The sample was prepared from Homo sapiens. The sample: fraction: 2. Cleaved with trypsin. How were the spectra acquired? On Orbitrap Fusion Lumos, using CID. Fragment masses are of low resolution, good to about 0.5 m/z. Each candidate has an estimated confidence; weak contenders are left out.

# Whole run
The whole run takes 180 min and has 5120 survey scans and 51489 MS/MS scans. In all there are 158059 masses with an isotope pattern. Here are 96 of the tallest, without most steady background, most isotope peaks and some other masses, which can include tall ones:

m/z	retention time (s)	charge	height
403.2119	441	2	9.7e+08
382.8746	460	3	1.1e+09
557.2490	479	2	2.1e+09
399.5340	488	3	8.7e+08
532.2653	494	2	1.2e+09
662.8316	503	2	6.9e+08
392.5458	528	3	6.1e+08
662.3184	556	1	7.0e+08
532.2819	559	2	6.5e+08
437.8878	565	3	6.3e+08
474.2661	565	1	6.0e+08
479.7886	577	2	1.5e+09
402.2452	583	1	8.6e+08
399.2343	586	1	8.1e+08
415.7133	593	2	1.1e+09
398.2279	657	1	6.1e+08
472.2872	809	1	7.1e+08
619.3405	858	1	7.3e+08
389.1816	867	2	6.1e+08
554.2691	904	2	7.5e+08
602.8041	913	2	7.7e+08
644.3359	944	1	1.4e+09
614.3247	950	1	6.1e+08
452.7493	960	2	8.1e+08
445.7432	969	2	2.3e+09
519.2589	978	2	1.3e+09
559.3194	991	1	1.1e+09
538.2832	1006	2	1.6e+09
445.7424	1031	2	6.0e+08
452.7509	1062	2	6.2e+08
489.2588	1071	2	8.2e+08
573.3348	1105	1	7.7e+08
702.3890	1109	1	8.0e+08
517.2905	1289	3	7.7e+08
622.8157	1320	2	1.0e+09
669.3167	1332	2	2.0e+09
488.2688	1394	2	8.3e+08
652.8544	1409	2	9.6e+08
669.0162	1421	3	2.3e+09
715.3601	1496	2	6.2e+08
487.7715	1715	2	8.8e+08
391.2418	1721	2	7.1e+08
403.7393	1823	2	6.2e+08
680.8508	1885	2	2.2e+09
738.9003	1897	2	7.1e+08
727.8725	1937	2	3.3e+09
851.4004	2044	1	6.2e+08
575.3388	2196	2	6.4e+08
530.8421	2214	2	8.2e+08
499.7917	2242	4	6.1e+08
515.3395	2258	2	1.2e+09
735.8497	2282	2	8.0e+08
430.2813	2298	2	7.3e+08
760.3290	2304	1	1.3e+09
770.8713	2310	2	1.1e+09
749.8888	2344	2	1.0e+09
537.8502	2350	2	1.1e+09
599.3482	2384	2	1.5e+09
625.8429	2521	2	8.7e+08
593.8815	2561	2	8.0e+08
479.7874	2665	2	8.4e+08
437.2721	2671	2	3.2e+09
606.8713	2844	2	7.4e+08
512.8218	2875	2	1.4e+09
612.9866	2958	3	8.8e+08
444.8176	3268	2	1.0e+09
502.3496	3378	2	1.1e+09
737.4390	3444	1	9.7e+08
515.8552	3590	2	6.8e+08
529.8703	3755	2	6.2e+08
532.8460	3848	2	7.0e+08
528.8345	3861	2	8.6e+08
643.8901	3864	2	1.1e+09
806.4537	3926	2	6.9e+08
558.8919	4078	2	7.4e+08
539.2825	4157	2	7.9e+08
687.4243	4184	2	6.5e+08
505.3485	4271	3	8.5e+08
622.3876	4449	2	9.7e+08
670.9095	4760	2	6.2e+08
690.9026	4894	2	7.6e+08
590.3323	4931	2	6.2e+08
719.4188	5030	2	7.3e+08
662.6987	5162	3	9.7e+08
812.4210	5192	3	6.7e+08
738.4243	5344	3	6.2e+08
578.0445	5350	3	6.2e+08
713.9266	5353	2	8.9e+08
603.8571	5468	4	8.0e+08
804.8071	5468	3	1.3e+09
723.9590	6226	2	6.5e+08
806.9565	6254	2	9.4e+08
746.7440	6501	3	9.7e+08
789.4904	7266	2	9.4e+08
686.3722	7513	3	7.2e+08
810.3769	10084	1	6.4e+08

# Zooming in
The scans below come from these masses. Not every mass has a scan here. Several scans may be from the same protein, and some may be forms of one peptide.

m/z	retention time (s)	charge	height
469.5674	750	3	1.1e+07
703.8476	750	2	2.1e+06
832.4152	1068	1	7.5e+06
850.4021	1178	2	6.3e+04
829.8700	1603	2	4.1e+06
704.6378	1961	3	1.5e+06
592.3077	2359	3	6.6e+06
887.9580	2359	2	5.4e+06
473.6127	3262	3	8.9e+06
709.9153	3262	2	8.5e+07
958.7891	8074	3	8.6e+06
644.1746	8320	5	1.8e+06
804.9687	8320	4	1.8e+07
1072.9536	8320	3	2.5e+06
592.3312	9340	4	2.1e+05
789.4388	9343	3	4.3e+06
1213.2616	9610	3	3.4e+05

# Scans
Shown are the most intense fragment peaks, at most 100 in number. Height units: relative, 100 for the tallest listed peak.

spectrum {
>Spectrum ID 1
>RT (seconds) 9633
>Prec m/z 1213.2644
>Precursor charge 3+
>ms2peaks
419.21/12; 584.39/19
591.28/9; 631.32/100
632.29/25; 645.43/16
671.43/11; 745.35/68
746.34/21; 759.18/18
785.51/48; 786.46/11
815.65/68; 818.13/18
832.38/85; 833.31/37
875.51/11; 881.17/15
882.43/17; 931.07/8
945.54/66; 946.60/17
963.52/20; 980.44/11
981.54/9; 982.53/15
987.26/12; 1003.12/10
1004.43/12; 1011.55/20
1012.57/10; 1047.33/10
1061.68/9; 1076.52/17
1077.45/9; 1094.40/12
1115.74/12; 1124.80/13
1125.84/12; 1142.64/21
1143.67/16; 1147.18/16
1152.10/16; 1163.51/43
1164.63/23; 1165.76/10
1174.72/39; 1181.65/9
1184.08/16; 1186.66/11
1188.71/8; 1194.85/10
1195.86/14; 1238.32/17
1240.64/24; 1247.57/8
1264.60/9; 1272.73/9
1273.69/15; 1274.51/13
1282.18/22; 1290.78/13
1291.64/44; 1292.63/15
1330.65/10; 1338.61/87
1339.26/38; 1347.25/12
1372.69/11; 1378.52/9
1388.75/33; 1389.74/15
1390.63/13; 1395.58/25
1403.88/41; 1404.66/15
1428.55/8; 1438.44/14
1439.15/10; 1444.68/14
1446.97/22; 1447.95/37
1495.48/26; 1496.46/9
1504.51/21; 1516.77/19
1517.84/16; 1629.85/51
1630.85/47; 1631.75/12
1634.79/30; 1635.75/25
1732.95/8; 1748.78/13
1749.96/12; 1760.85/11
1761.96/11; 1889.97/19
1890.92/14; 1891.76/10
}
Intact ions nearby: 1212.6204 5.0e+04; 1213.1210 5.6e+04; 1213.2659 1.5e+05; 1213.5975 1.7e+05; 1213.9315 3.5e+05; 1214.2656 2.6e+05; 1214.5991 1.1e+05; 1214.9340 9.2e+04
Assigned peaks:
m/z 419.21: y3+
m/z 584.39: b3+
m/z 631.32: y5+
m/z 632.29: y5+ 13C
m/z 671.43: b4+
m/z 745.35: y6+
m/z 746.34: y6+ 13C
m/z 785.51: b5+
m/z 786.46: b5+ 13C
m/z 815.65: b12++
m/z 818.13: y14++
m/z 832.38: y7+
m/z 833.31: y7+ 13C
m/z 882.43: b6+
m/z 945.54: y8+ or b14++
m/z 1011.55: b7+
m/z 1012.57: b7+ 13C
m/z 1061.68: y18++
m/z 1076.52: y9+
m/z 1077.45: y9+ 13C
m/z 1115.74: b17-H2O++
m/z 1124.80: b17++
m/z 1142.64: b8+
m/z 1143.67: b8+ 13C
m/z 1163.51: y10+
m/z 1164.63: y10+ 13C
m/z 1238.32: b19++
m/z 1291.64: y11+
m/z 1292.63: y11+ 13C
m/z 1347.25: b21++
m/z 1372.69: y12-H2O+
m/z 1388.75: b10+
m/z 1389.74: b10+ 13C
m/z 1390.63: y12+
m/z 1403.88: b22++
m/z 1438.44: b23-H2O++
m/z 1504.51: b24++
m/z 1516.77: b11+
m/z 1517.84: b11+ 13C
m/z 1629.85: b12+
m/z 1630.85: b12+ 13C
m/z 1634.79: y14+
m/z 1635.75: y14+ 13C
m/z 1748.78: y15+
m/z 1749.96: y15+ 13C
m/z 1760.85: b13+
m/z 1761.96: b13+ 13C
m/z 1889.97: b14+
m/z 1890.92: b14+ 13C
Peptide: (tmt)-QLLSNPEMM(ox)VQIMENPFVQSMLSNPDLMR
Certainty: 70%
Lower-ranked matches: (tmt)-QLLSNPEM(ox)MVQIMENPFVQSMLSNPDLMR (confidence 30%)
These differ only in where the modification sits.
From: Ubiquilin-1 (UBQLN1, Q9UMX0)

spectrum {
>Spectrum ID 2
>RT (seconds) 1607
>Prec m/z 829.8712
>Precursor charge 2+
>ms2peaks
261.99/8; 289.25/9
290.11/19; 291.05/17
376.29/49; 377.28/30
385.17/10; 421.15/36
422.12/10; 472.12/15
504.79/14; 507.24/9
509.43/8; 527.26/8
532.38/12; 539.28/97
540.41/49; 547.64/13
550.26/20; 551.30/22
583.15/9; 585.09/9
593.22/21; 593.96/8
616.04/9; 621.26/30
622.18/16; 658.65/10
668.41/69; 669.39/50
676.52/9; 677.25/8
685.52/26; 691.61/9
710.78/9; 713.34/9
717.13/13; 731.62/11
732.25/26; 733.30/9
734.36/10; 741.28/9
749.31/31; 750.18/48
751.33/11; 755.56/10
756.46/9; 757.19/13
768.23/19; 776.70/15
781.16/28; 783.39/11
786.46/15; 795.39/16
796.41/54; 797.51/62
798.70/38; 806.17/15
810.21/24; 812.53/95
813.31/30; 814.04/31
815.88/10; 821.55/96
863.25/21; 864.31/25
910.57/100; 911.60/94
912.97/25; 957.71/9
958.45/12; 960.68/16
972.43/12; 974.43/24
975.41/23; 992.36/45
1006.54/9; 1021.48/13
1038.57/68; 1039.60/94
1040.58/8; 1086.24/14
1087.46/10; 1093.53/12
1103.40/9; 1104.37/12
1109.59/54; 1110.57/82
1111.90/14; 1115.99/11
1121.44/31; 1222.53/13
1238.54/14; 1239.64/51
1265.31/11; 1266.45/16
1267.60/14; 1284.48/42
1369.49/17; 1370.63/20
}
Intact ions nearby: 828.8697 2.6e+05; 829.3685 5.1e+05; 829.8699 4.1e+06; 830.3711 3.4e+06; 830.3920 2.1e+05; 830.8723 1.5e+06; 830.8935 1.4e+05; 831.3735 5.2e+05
Assigned peaks:
m/z 290.11: b2+
m/z 376.29: y1+
m/z 421.15: b3+
m/z 422.12: b3+ 13C
m/z 539.28: y2+
m/z 550.26: b4+
m/z 621.26: b5+
m/z 622.18: b5+ 13C
m/z 668.41: y3+
m/z 685.52: y9++
m/z 732.25: b6-NH3+
m/z 733.30: b6-NH3+ 13C
m/z 749.31: b6+
m/z 750.18: y10++
m/z 796.41: y4+
m/z 863.25: b7+
m/z 910.57: y5+
m/z 1038.57: y6+
m/z 1103.40: b9-NH3+
m/z 1109.59: y7+
m/z 1238.54: y8+
m/z 1266.45: b10-NH3+
m/z 1267.60: b10-NH3+ 13C
Peptide: C(cam)EMEAQNQEYK(tmt)
Certainty: 99%
From: Keratin, type I cytoskeletal 15 (KRT15, P19012) (or a close relative)

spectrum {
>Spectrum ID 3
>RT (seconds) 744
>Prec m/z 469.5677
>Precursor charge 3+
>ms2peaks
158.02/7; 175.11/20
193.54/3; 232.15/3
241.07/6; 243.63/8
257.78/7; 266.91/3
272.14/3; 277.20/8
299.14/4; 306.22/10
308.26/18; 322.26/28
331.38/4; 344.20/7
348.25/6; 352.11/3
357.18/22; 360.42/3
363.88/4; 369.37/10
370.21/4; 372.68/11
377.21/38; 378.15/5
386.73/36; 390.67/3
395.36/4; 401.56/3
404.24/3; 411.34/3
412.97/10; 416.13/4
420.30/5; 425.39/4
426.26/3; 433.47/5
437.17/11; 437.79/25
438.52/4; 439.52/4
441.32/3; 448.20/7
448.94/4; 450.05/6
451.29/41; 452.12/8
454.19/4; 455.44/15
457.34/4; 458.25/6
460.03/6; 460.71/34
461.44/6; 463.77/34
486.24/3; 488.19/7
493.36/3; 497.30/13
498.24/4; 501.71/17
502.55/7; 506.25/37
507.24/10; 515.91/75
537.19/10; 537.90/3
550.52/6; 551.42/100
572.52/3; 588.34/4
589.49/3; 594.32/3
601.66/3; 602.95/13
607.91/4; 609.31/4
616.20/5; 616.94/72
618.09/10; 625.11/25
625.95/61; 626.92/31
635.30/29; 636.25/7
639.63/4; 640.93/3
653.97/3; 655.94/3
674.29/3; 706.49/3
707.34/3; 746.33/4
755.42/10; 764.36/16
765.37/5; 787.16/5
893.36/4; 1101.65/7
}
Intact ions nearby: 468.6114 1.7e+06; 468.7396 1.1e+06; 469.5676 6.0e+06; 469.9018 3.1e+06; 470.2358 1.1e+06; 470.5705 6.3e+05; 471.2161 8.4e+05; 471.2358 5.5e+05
Assigned peaks:
m/z 175.11: y1+
m/z 306.22: y2+
m/z 322.26: b3++
m/z 377.21: y3+
m/z 378.15: y3+ 13C
m/z 386.73: b4++
m/z 451.29: b5++
m/z 463.77: p-H2O+++
m/z 497.30: b2-NH3+
m/z 498.24: b2-NH3+ 13C
m/z 506.25: y4+
m/z 507.24: y4+ 13C
m/z 515.91: b6++
m/z 551.42: b7++
m/z 616.94: b8++
m/z 635.30: y5+
m/z 636.25: y5+ 13C
m/z 755.42: b4-NH3+
m/z 764.36: y6+
m/z 765.37: y6+ 13C
m/z 893.36: y7+
m/z 1101.65: b7+
Peptide: (tmt)-RQEEEEAMR
Certainty: 99%
From: YTH domain-containing family protein 3 (YTHDF3, Q7Z739)

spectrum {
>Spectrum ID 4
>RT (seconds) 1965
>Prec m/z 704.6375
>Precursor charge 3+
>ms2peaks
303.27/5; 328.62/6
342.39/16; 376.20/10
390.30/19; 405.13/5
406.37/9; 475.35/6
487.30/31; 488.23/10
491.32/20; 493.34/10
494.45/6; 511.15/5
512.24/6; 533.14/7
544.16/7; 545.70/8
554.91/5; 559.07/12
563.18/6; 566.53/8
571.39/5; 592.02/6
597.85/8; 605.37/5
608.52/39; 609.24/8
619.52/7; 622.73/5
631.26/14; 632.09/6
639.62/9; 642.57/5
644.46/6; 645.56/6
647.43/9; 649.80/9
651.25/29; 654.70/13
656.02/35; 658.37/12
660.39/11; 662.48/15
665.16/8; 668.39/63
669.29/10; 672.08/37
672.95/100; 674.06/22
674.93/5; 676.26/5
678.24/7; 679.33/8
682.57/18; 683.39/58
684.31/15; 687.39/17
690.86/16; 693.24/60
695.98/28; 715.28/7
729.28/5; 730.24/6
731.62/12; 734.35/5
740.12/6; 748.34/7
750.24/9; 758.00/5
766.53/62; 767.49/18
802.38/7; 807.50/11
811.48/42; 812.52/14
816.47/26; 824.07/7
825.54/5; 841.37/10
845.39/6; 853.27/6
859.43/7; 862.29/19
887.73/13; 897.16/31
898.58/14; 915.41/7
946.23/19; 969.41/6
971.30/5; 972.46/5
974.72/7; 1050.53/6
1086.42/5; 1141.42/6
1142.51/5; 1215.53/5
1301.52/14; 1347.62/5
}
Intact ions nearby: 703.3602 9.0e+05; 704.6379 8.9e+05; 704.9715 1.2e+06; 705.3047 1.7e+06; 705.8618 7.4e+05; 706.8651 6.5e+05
Assigned peaks:
m/z 303.27: y2+
m/z 342.39: b4++
m/z 390.30: y3+
m/z 487.30: b2+
m/z 488.23: b2+ 13C
m/z 491.32: y4+
m/z 571.39: y9++
m/z 608.52: b8++
m/z 651.25: y5+ or y10++
m/z 683.39: b4+
m/z 684.31: b4+ 13C
m/z 715.28: y11++
m/z 731.62: b10++
m/z 748.34: y6-H2O+
m/z 766.53: y6+
m/z 767.49: y6+ 13C
m/z 811.48: b5+ or b11++
m/z 862.29: b12++
m/z 969.41: b14++
m/z 1086.42: b7+
m/z 1141.42: y9+
m/z 1142.51: y9+ 13C
m/z 1215.53: b8+
m/z 1301.52: y10+
Peptide: (tmt)-EQPVQC(cam)DEMDC(cam)TSQR
Certainty: 99%
From: Terminal uridylyltransferase 4 (TUT4, Q5TAX3)

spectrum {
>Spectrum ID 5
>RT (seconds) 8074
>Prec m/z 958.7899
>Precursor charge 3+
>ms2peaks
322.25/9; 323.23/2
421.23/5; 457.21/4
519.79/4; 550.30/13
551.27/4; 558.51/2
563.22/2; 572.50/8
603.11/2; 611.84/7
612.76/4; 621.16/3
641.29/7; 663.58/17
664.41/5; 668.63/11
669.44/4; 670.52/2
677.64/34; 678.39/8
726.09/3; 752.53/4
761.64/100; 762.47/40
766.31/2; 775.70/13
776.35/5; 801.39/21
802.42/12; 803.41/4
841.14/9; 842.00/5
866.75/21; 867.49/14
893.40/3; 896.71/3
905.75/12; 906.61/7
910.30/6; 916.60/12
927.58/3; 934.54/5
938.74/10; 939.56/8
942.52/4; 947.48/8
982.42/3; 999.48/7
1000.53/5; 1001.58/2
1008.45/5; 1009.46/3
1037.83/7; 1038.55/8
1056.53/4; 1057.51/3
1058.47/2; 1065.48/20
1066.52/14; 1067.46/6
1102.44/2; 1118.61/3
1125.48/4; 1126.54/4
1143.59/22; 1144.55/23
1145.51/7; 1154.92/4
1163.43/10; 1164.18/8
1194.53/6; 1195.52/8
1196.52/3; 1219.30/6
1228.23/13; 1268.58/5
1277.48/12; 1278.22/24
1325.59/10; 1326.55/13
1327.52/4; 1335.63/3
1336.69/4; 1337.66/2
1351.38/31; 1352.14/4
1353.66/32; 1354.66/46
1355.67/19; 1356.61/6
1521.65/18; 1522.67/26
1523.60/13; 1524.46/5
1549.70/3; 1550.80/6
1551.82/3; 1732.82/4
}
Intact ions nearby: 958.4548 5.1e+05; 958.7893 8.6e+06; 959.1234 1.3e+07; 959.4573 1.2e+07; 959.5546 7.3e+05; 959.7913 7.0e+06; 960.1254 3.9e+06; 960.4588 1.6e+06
Assigned peaks:
m/z 322.25: y2+
m/z 421.23: y3+
m/z 550.30: y4+
m/z 551.27: y4+ 13C
m/z 572.50: b8++
m/z 641.29: b3+
m/z 663.58: y11++ or y5+
m/z 677.64: b10++
m/z 761.64: y13++
m/z 775.70: b12++
m/z 801.39: b4+
m/z 802.42: b4+ 13C
m/z 841.14: b13++
m/z 866.75: y15++
m/z 893.40: y7+
m/z 905.75: b14++
m/z 938.74: y17++
m/z 999.48: b6+
m/z 1000.53: b6+ 13C
m/z 1008.45: y8+
m/z 1009.46: y8+ 13C
m/z 1038.55: b7-H2O+
m/z 1056.53: b7+
m/z 1057.51: b7+ 13C
m/z 1065.48: y9+
m/z 1066.52: y9+ 13C
m/z 1125.48: b8-H2O+
m/z 1126.54: b8-H2O+ 13C
m/z 1143.59: b8+
m/z 1163.43: b19++
m/z 1194.53: y10+
m/z 1277.48: b21++
m/z 1325.59: y11+
m/z 1335.63: b10-H2O+
m/z 1353.66: b10+
m/z 1521.65: y13+
m/z 1549.70: b12+
Peptide: (tmt)-YTFC(cam)PTGSPIPVMEGDDDIEVFR
Certainty: 99%
From: Bis(monoacylglycero)phosphate synthase CLN5 (CLN5, O75503)

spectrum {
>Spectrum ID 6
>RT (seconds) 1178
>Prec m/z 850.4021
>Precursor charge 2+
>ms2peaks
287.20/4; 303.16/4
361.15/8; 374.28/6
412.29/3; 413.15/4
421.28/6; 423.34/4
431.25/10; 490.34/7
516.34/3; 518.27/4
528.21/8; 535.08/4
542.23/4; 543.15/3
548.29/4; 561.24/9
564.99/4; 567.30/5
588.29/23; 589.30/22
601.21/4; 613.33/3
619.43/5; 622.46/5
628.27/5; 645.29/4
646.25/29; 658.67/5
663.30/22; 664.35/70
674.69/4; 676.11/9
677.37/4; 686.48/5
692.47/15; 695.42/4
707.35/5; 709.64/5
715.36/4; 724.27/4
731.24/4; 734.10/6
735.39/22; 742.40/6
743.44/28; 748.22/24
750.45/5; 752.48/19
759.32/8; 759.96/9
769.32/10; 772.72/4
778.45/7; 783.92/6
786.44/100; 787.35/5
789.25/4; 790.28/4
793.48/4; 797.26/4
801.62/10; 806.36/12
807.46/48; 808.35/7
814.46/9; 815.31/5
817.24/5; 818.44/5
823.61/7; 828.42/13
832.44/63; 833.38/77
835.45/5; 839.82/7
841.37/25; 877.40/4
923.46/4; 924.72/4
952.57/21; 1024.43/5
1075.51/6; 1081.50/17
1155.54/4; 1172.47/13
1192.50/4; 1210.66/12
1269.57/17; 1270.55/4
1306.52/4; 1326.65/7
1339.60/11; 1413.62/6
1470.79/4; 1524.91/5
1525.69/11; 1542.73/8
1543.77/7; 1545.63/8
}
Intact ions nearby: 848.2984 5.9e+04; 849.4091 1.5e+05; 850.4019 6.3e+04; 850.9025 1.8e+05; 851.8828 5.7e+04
Assigned peaks:
m/z 287.20: b1+
m/z 361.15: y3+
m/z 374.28: b2+
m/z 413.15: b3-H2O+
m/z 431.25: b3+
m/z 528.21: b4+
m/z 601.21: y5-H2O+
m/z 707.35: y13++
m/z 731.24: y6-NH3+
m/z 748.22: y6+
m/z 841.37: p-H2O++
m/z 877.40: y7+
m/z 952.57: b8+
m/z 1075.51: y9+
m/z 1081.50: b9+
m/z 1155.54: y10-NH3+
m/z 1172.47: y10+
m/z 1192.50: b10-H2O+
m/z 1210.66: b10+
m/z 1269.57: y11+
m/z 1270.55: y11+ 13C
m/z 1326.65: y12+
m/z 1339.60: b11+
m/z 1413.62: y13+
m/z 1525.69: b13+
Peptide: (tmt)-GSGPPPTEEEEGER
Certainty: 99%
From: Zinc finger CCCH domain-containing protein 4 (ZC3H4, Q9UPT8)

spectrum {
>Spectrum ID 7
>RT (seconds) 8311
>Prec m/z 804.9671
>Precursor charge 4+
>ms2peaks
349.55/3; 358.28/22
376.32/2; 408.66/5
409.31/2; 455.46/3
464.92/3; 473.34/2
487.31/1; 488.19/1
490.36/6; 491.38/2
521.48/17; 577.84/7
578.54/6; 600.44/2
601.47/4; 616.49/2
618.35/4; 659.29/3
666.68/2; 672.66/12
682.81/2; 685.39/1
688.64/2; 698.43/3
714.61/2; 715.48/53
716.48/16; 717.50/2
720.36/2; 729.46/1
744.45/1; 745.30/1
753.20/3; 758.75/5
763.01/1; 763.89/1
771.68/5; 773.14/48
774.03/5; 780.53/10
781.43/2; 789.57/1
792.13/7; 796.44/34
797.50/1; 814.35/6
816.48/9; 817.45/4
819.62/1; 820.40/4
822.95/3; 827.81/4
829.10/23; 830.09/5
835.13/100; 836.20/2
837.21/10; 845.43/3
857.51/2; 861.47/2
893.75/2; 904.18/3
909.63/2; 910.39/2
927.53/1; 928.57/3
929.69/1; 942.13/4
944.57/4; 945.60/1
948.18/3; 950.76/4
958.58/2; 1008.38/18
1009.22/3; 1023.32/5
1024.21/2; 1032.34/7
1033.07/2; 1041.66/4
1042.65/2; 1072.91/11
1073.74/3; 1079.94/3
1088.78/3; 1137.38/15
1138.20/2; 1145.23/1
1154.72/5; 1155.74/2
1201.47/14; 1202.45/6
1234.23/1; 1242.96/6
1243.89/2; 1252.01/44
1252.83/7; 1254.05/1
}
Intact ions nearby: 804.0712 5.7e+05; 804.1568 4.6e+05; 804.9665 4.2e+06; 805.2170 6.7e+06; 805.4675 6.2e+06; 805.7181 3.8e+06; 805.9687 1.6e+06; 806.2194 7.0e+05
Assigned peaks:
m/z 358.28: y1-H2O+ or y4++
m/z 376.32: y1+
m/z 490.36: y2+
m/z 491.38: y2+ 13C
m/z 521.48: b7++
m/z 618.35: y3+
m/z 672.66: b13+++
m/z 698.43: y4-NH3+
m/z 715.48: y4+
m/z 773.14: b11++
m/z 780.53: y9++
m/z 816.48: y5+
m/z 817.45: y5+ 13C
m/z 835.13: b17+++
m/z 837.21: y10++
m/z 928.57: b6+
m/z 929.69: b6+ 13C
m/z 944.57: y6+
m/z 945.60: y6+ 13C
m/z 950.76: y12++
m/z 1008.38: b13++
m/z 1032.34: y13++
m/z 1041.66: b7+
m/z 1042.65: b7+ 13C
m/z 1072.91: b14++
m/z 1088.78: y14++
m/z 1137.38: b15++
m/z 1154.72: b8+
m/z 1155.74: b8+ 13C
m/z 1201.47: b16++
m/z 1252.01: b17++
Peptide: (ac)-ATLK(tmt)DQLIYNLLK(tmt)EEQTPQNK(tmt)
Certainty: 99%
From: L-lactate dehydrogenase A chain (LDHA, P00338)

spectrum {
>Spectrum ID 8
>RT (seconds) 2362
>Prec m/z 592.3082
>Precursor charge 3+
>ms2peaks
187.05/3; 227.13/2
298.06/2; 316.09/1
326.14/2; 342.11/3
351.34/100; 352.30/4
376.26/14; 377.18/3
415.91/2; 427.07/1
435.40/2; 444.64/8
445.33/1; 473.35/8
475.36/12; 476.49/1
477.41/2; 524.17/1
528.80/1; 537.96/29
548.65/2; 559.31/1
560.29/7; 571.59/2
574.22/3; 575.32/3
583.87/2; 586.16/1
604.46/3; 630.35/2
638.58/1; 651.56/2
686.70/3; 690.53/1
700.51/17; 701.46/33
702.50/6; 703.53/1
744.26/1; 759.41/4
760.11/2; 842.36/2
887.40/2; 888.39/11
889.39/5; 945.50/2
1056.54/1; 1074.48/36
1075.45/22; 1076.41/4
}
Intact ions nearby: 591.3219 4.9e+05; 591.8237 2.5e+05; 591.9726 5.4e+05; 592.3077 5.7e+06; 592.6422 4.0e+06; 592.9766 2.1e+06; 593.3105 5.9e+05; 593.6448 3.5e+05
Assigned peaks:
m/z 351.34: y4++
m/z 376.26: y1+
m/z 377.18: y1+ 13C
m/z 435.40: y6-H2O++
m/z 473.35: a3+ or b7++
m/z 475.36: y2+
m/z 476.49: y2+ 13C
m/z 537.96: b8++
m/z 604.46: y3+
m/z 630.35: b4+
m/z 700.51: b11++
m/z 701.46: y4+
m/z 702.50: y4+ 13C
m/z 759.41: b5+
m/z 888.39: b6+
m/z 889.39: b6+ 13C
m/z 945.50: b7+
m/z 1074.48: b8+
m/z 1075.45: b8+ 13C
Peptide: (tmt)-EAAEEEGEPEVK(tmt)
Certainty: 99%
From: Tyrosyl-DNA phosphodiesterase 2 (TDP2, O95551)

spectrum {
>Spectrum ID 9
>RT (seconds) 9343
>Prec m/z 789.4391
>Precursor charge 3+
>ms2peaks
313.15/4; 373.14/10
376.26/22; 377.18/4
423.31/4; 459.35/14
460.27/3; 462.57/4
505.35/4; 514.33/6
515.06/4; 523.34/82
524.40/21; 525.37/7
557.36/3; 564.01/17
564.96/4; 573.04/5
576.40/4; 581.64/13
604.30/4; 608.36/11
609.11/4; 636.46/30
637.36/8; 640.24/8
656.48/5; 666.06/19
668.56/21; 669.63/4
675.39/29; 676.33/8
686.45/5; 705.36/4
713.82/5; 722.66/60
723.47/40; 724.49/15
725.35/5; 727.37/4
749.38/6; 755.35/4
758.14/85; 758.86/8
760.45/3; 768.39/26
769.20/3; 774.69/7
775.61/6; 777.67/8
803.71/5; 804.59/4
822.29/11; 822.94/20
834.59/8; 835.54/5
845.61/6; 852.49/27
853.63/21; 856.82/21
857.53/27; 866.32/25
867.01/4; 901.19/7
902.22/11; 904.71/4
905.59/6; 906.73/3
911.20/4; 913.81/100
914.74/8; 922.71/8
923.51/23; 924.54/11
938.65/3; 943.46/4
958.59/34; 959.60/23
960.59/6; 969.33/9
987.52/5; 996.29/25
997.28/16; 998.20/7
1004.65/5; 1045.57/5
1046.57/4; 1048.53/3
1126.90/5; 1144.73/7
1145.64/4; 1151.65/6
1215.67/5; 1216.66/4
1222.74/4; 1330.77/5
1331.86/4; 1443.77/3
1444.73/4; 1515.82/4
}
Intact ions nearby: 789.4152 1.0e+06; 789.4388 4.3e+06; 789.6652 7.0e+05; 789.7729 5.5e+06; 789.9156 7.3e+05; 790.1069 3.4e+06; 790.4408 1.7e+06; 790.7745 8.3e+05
Assigned peaks:
m/z 376.26: y1+
m/z 377.18: y1+ 13C
m/z 505.35: y2-H2O+
m/z 523.34: y2+
m/z 524.40: y2+ 13C
m/z 564.01: b9-H2O++
m/z 573.04: b9++
m/z 604.30: b3+
m/z 608.36: b10++
m/z 636.46: y3+
m/z 637.36: y3+ 13C
m/z 666.06: b11++
m/z 675.39: b4+
m/z 676.33: b4+ 13C
m/z 722.66: b12++
m/z 723.47: y4+
m/z 724.49: y4+ 13C
m/z 758.14: b13++
m/z 822.94: b14++
m/z 845.61: b6+
m/z 852.49: y5+
m/z 866.32: b15++
m/z 905.59: y6-H2O+
m/z 906.73: y6-H2O+ 13C
m/z 913.81: b16-H2O++
m/z 922.71: b16++
m/z 923.51: y6+
m/z 924.54: y6+ 13C
m/z 958.59: b7+
m/z 959.60: b7+ 13C
m/z 996.29: b17++
m/z 1045.57: b8+
m/z 1046.57: b8+ 13C
m/z 1144.73: b9+
m/z 1145.64: b9+ 13C
m/z 1151.65: y8+
m/z 1215.67: b10+
m/z 1216.66: b10+ 13C
m/z 1222.74: y9+
m/z 1330.77: b11+
m/z 1331.86: b11+ 13C
m/z 1443.77: b12+
Peptide: (tmt)-TSWAIGLSVADLAESIM(ox)K(tmt)
Certainty: 99%
From: L-lactate dehydrogenase A chain (LDHA, P00338)

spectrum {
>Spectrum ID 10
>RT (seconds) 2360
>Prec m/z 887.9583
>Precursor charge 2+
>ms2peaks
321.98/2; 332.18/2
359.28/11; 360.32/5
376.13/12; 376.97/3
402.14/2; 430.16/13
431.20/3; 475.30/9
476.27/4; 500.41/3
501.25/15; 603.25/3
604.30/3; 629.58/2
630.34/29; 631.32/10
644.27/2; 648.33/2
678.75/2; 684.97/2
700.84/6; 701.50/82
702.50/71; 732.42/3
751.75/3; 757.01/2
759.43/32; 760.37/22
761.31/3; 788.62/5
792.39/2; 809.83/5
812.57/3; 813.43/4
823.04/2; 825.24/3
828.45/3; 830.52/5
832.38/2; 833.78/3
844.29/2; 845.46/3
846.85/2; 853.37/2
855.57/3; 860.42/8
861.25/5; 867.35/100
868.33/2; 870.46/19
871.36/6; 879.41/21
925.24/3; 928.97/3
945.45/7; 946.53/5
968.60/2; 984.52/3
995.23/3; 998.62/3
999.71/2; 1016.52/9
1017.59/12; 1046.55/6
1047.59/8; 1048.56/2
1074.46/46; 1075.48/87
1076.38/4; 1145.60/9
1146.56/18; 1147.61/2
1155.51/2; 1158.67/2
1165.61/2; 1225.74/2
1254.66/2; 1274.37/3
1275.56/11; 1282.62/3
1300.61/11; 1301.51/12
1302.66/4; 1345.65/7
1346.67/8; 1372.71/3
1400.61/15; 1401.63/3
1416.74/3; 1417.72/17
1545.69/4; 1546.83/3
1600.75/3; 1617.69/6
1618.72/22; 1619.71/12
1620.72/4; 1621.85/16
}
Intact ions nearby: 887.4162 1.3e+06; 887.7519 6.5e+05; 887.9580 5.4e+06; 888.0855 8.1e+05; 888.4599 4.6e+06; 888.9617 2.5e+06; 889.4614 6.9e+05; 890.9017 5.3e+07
The same neutral mass as scan 8, at another charge and at about the same time. Recurring here: scan 8's b4+, b5+, b7+, b8+, y1+, y2+ and y4+.
Assigned peaks:
m/z 359.28: b1+ or y1-NH3+
m/z 376.13: y1+
m/z 376.97: y1+ 13C
m/z 430.16: b2+
m/z 431.20: b2+ 13C
m/z 475.30: y2+
m/z 476.27: y2+ 13C
m/z 501.25: b3+
m/z 630.34: b4+
m/z 631.32: b4+ 13C
m/z 701.50: y4+
m/z 759.43: b5+
m/z 812.57: y5-H2O+
m/z 813.43: y5-NH3+
m/z 830.52: y5+
m/z 860.42: a6+
m/z 870.46: b6-H2O+ or y6-NH3+
m/z 945.45: b7+
m/z 998.62: y7-H2O+
m/z 999.71: y7-H2O+ 13C
m/z 1016.52: y7+
m/z 1074.46: b8+
m/z 1145.60: y8+
m/z 1282.62: b10-H2O+
m/z 1300.61: b10+
m/z 1345.65: y10+
m/z 1416.74: y11+
Peptide: (tmt)-EAAEEEGEPEVK(tmt)
Certainty: 99%
From: Tyrosyl-DNA phosphodiesterase 2 (TDP2, O95551)

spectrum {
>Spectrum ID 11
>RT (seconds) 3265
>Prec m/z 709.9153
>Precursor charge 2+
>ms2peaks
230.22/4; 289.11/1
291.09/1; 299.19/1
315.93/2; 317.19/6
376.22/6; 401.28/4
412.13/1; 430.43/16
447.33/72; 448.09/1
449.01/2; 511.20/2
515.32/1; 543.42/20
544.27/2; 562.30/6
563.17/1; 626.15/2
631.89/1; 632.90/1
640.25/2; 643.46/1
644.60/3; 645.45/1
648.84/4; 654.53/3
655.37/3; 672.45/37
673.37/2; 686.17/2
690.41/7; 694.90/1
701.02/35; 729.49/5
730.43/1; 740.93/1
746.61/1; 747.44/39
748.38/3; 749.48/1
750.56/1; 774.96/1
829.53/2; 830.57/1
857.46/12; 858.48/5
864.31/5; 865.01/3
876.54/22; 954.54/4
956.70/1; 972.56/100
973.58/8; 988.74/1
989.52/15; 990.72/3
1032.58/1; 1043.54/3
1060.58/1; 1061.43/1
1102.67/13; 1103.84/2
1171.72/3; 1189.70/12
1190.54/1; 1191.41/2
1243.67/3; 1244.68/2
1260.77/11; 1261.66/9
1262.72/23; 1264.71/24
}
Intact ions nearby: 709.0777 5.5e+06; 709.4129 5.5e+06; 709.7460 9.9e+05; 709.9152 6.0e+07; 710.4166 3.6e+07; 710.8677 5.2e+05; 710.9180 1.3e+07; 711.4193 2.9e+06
Assigned peaks:
m/z 317.19: b1+
m/z 376.22: y1+
m/z 447.33: y2+
m/z 543.42: b3+
m/z 562.30: y3+
m/z 563.17: y3+ 13C
m/z 654.53: b4-H2O+
m/z 672.45: b4+
m/z 690.41: y4+
m/z 701.02: p-H2O++
m/z 729.49: b5+
m/z 747.44: y5+
m/z 748.38: y5+ 13C
m/z 829.53: a6+
m/z 857.46: b6+
m/z 876.54: y6+
m/z 954.54: b7-H2O+
m/z 972.56: b7+
m/z 973.58: b7+ 13C
m/z 989.52: y7+
m/z 1043.54: b8+
m/z 1102.67: y8+
m/z 1103.84: y8+ 13C
Peptide: (tmt)-SLLEGQDAK(tmt)
Certainty: 99%
From: Keratin, type I cytoskeletal 15 (KRT15, P19012) (or a close relative)

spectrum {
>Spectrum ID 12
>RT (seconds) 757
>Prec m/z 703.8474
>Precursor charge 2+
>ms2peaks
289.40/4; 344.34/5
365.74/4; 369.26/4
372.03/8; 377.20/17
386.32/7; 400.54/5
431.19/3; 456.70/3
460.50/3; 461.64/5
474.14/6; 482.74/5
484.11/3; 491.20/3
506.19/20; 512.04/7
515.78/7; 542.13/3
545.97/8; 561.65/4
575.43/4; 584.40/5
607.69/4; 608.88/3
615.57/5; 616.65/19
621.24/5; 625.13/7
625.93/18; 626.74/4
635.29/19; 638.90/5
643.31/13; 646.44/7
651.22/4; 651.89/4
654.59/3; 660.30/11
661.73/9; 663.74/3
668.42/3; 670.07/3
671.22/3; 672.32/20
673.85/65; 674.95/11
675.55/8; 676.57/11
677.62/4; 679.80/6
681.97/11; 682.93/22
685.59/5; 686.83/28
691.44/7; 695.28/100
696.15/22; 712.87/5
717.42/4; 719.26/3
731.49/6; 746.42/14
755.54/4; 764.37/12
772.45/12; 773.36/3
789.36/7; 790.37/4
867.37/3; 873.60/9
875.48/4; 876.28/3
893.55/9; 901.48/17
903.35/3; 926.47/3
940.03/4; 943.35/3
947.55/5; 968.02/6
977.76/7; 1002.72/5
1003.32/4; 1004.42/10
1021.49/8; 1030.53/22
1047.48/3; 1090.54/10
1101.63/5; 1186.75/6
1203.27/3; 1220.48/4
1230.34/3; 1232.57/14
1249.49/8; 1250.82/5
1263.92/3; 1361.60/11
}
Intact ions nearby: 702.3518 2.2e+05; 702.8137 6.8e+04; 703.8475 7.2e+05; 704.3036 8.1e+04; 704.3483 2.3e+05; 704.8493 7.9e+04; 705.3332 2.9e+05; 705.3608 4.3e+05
The same neutral mass as scan 3, at another charge and at about the same time. The peaks in common include scan 3's b7+, y3+, y4+, y5+, y6+ and y7+.
Assigned peaks:
m/z 377.20: y3+
m/z 386.32: b1+
m/z 506.19: y4+
m/z 635.29: y5+
m/z 643.31: b3+
m/z 695.28: p-H2O++
m/z 764.37: y6+
m/z 772.45: b4+
m/z 773.36: b4+ 13C
m/z 893.55: y7+
m/z 901.48: b5+
m/z 1003.32: y8-H2O+
m/z 1004.42: y8-NH3+
m/z 1021.49: y8+
m/z 1030.53: b6+
m/z 1101.63: b7+
m/z 1232.57: b8+
Peptide: (tmt)-RQEEEEAMR
Certainty: 99%
From: YTH domain-containing family protein 3 (YTHDF3, Q7Z739)

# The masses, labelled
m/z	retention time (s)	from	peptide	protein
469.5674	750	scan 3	(tmt)-RQEEEEAMR	YTHDF3
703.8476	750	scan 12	(tmt)-RQEEEEAMR	YTHDF3
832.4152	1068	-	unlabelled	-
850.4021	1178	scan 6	(tmt)-GSGPPPTEEEEGER	ZC3H4
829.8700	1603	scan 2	C(cam)EMEAQNQEYK(tmt)	KRT15 (or a close relative)
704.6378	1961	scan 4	(tmt)-EQPVQC(cam)DEMDC(cam)TSQR	TUT4
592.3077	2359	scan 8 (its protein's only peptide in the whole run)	(tmt)-EAAEEEGEPEVK(tmt)	TDP2 (rests on one peptide)
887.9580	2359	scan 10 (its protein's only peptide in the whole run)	(tmt)-EAAEEEGEPEVK(tmt)	TDP2 (rests on one peptide)
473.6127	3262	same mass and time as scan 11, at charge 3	(tmt)-SLLEGQDAK(tmt)	KRT15 (or a close relative)
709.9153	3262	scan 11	(tmt)-SLLEGQDAK(tmt)	KRT15 (or a close relative)
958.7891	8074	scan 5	(tmt)-YTFC(cam)PTGSPIPVMEGDDDIEVFR	CLN5
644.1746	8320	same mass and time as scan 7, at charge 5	(ac)-ATLK(tmt)DQLIYNLLK(tmt)EEQTPQNK(tmt)	LDHA
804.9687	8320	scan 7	(ac)-ATLK(tmt)DQLIYNLLK(tmt)EEQTPQNK(tmt)	LDHA
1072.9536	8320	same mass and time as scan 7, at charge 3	(ac)-ATLK(tmt)DQLIYNLLK(tmt)EEQTPQNK(tmt)	LDHA
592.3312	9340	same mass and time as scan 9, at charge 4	(tmt)-TSWAIGLSVADLAESIM(ox)K(tmt)	LDHA
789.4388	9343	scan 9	(tmt)-TSWAIGLSVADLAESIM(ox)K(tmt)	LDHA
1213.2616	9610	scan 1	(tmt)-QLLSNPEMM(ox)VQIMENPFVQSMLSNPDLMR (site uncertain)	UBQLN1

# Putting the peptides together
- Scans 2 and 11: 2 peptides of Keratin, type I cytoskeletal 15 (KRT15, P19012). These scans cover residues 380-390 and 408-416 of its 456 residues. 1 of the peptides could also come from a close relative.
- Scans 7 and 9: 2 peptides of L-lactate dehydrogenase A chain (LDHA, P00338). These scans cover residues 2-22 and 248-265 of its 332 residues.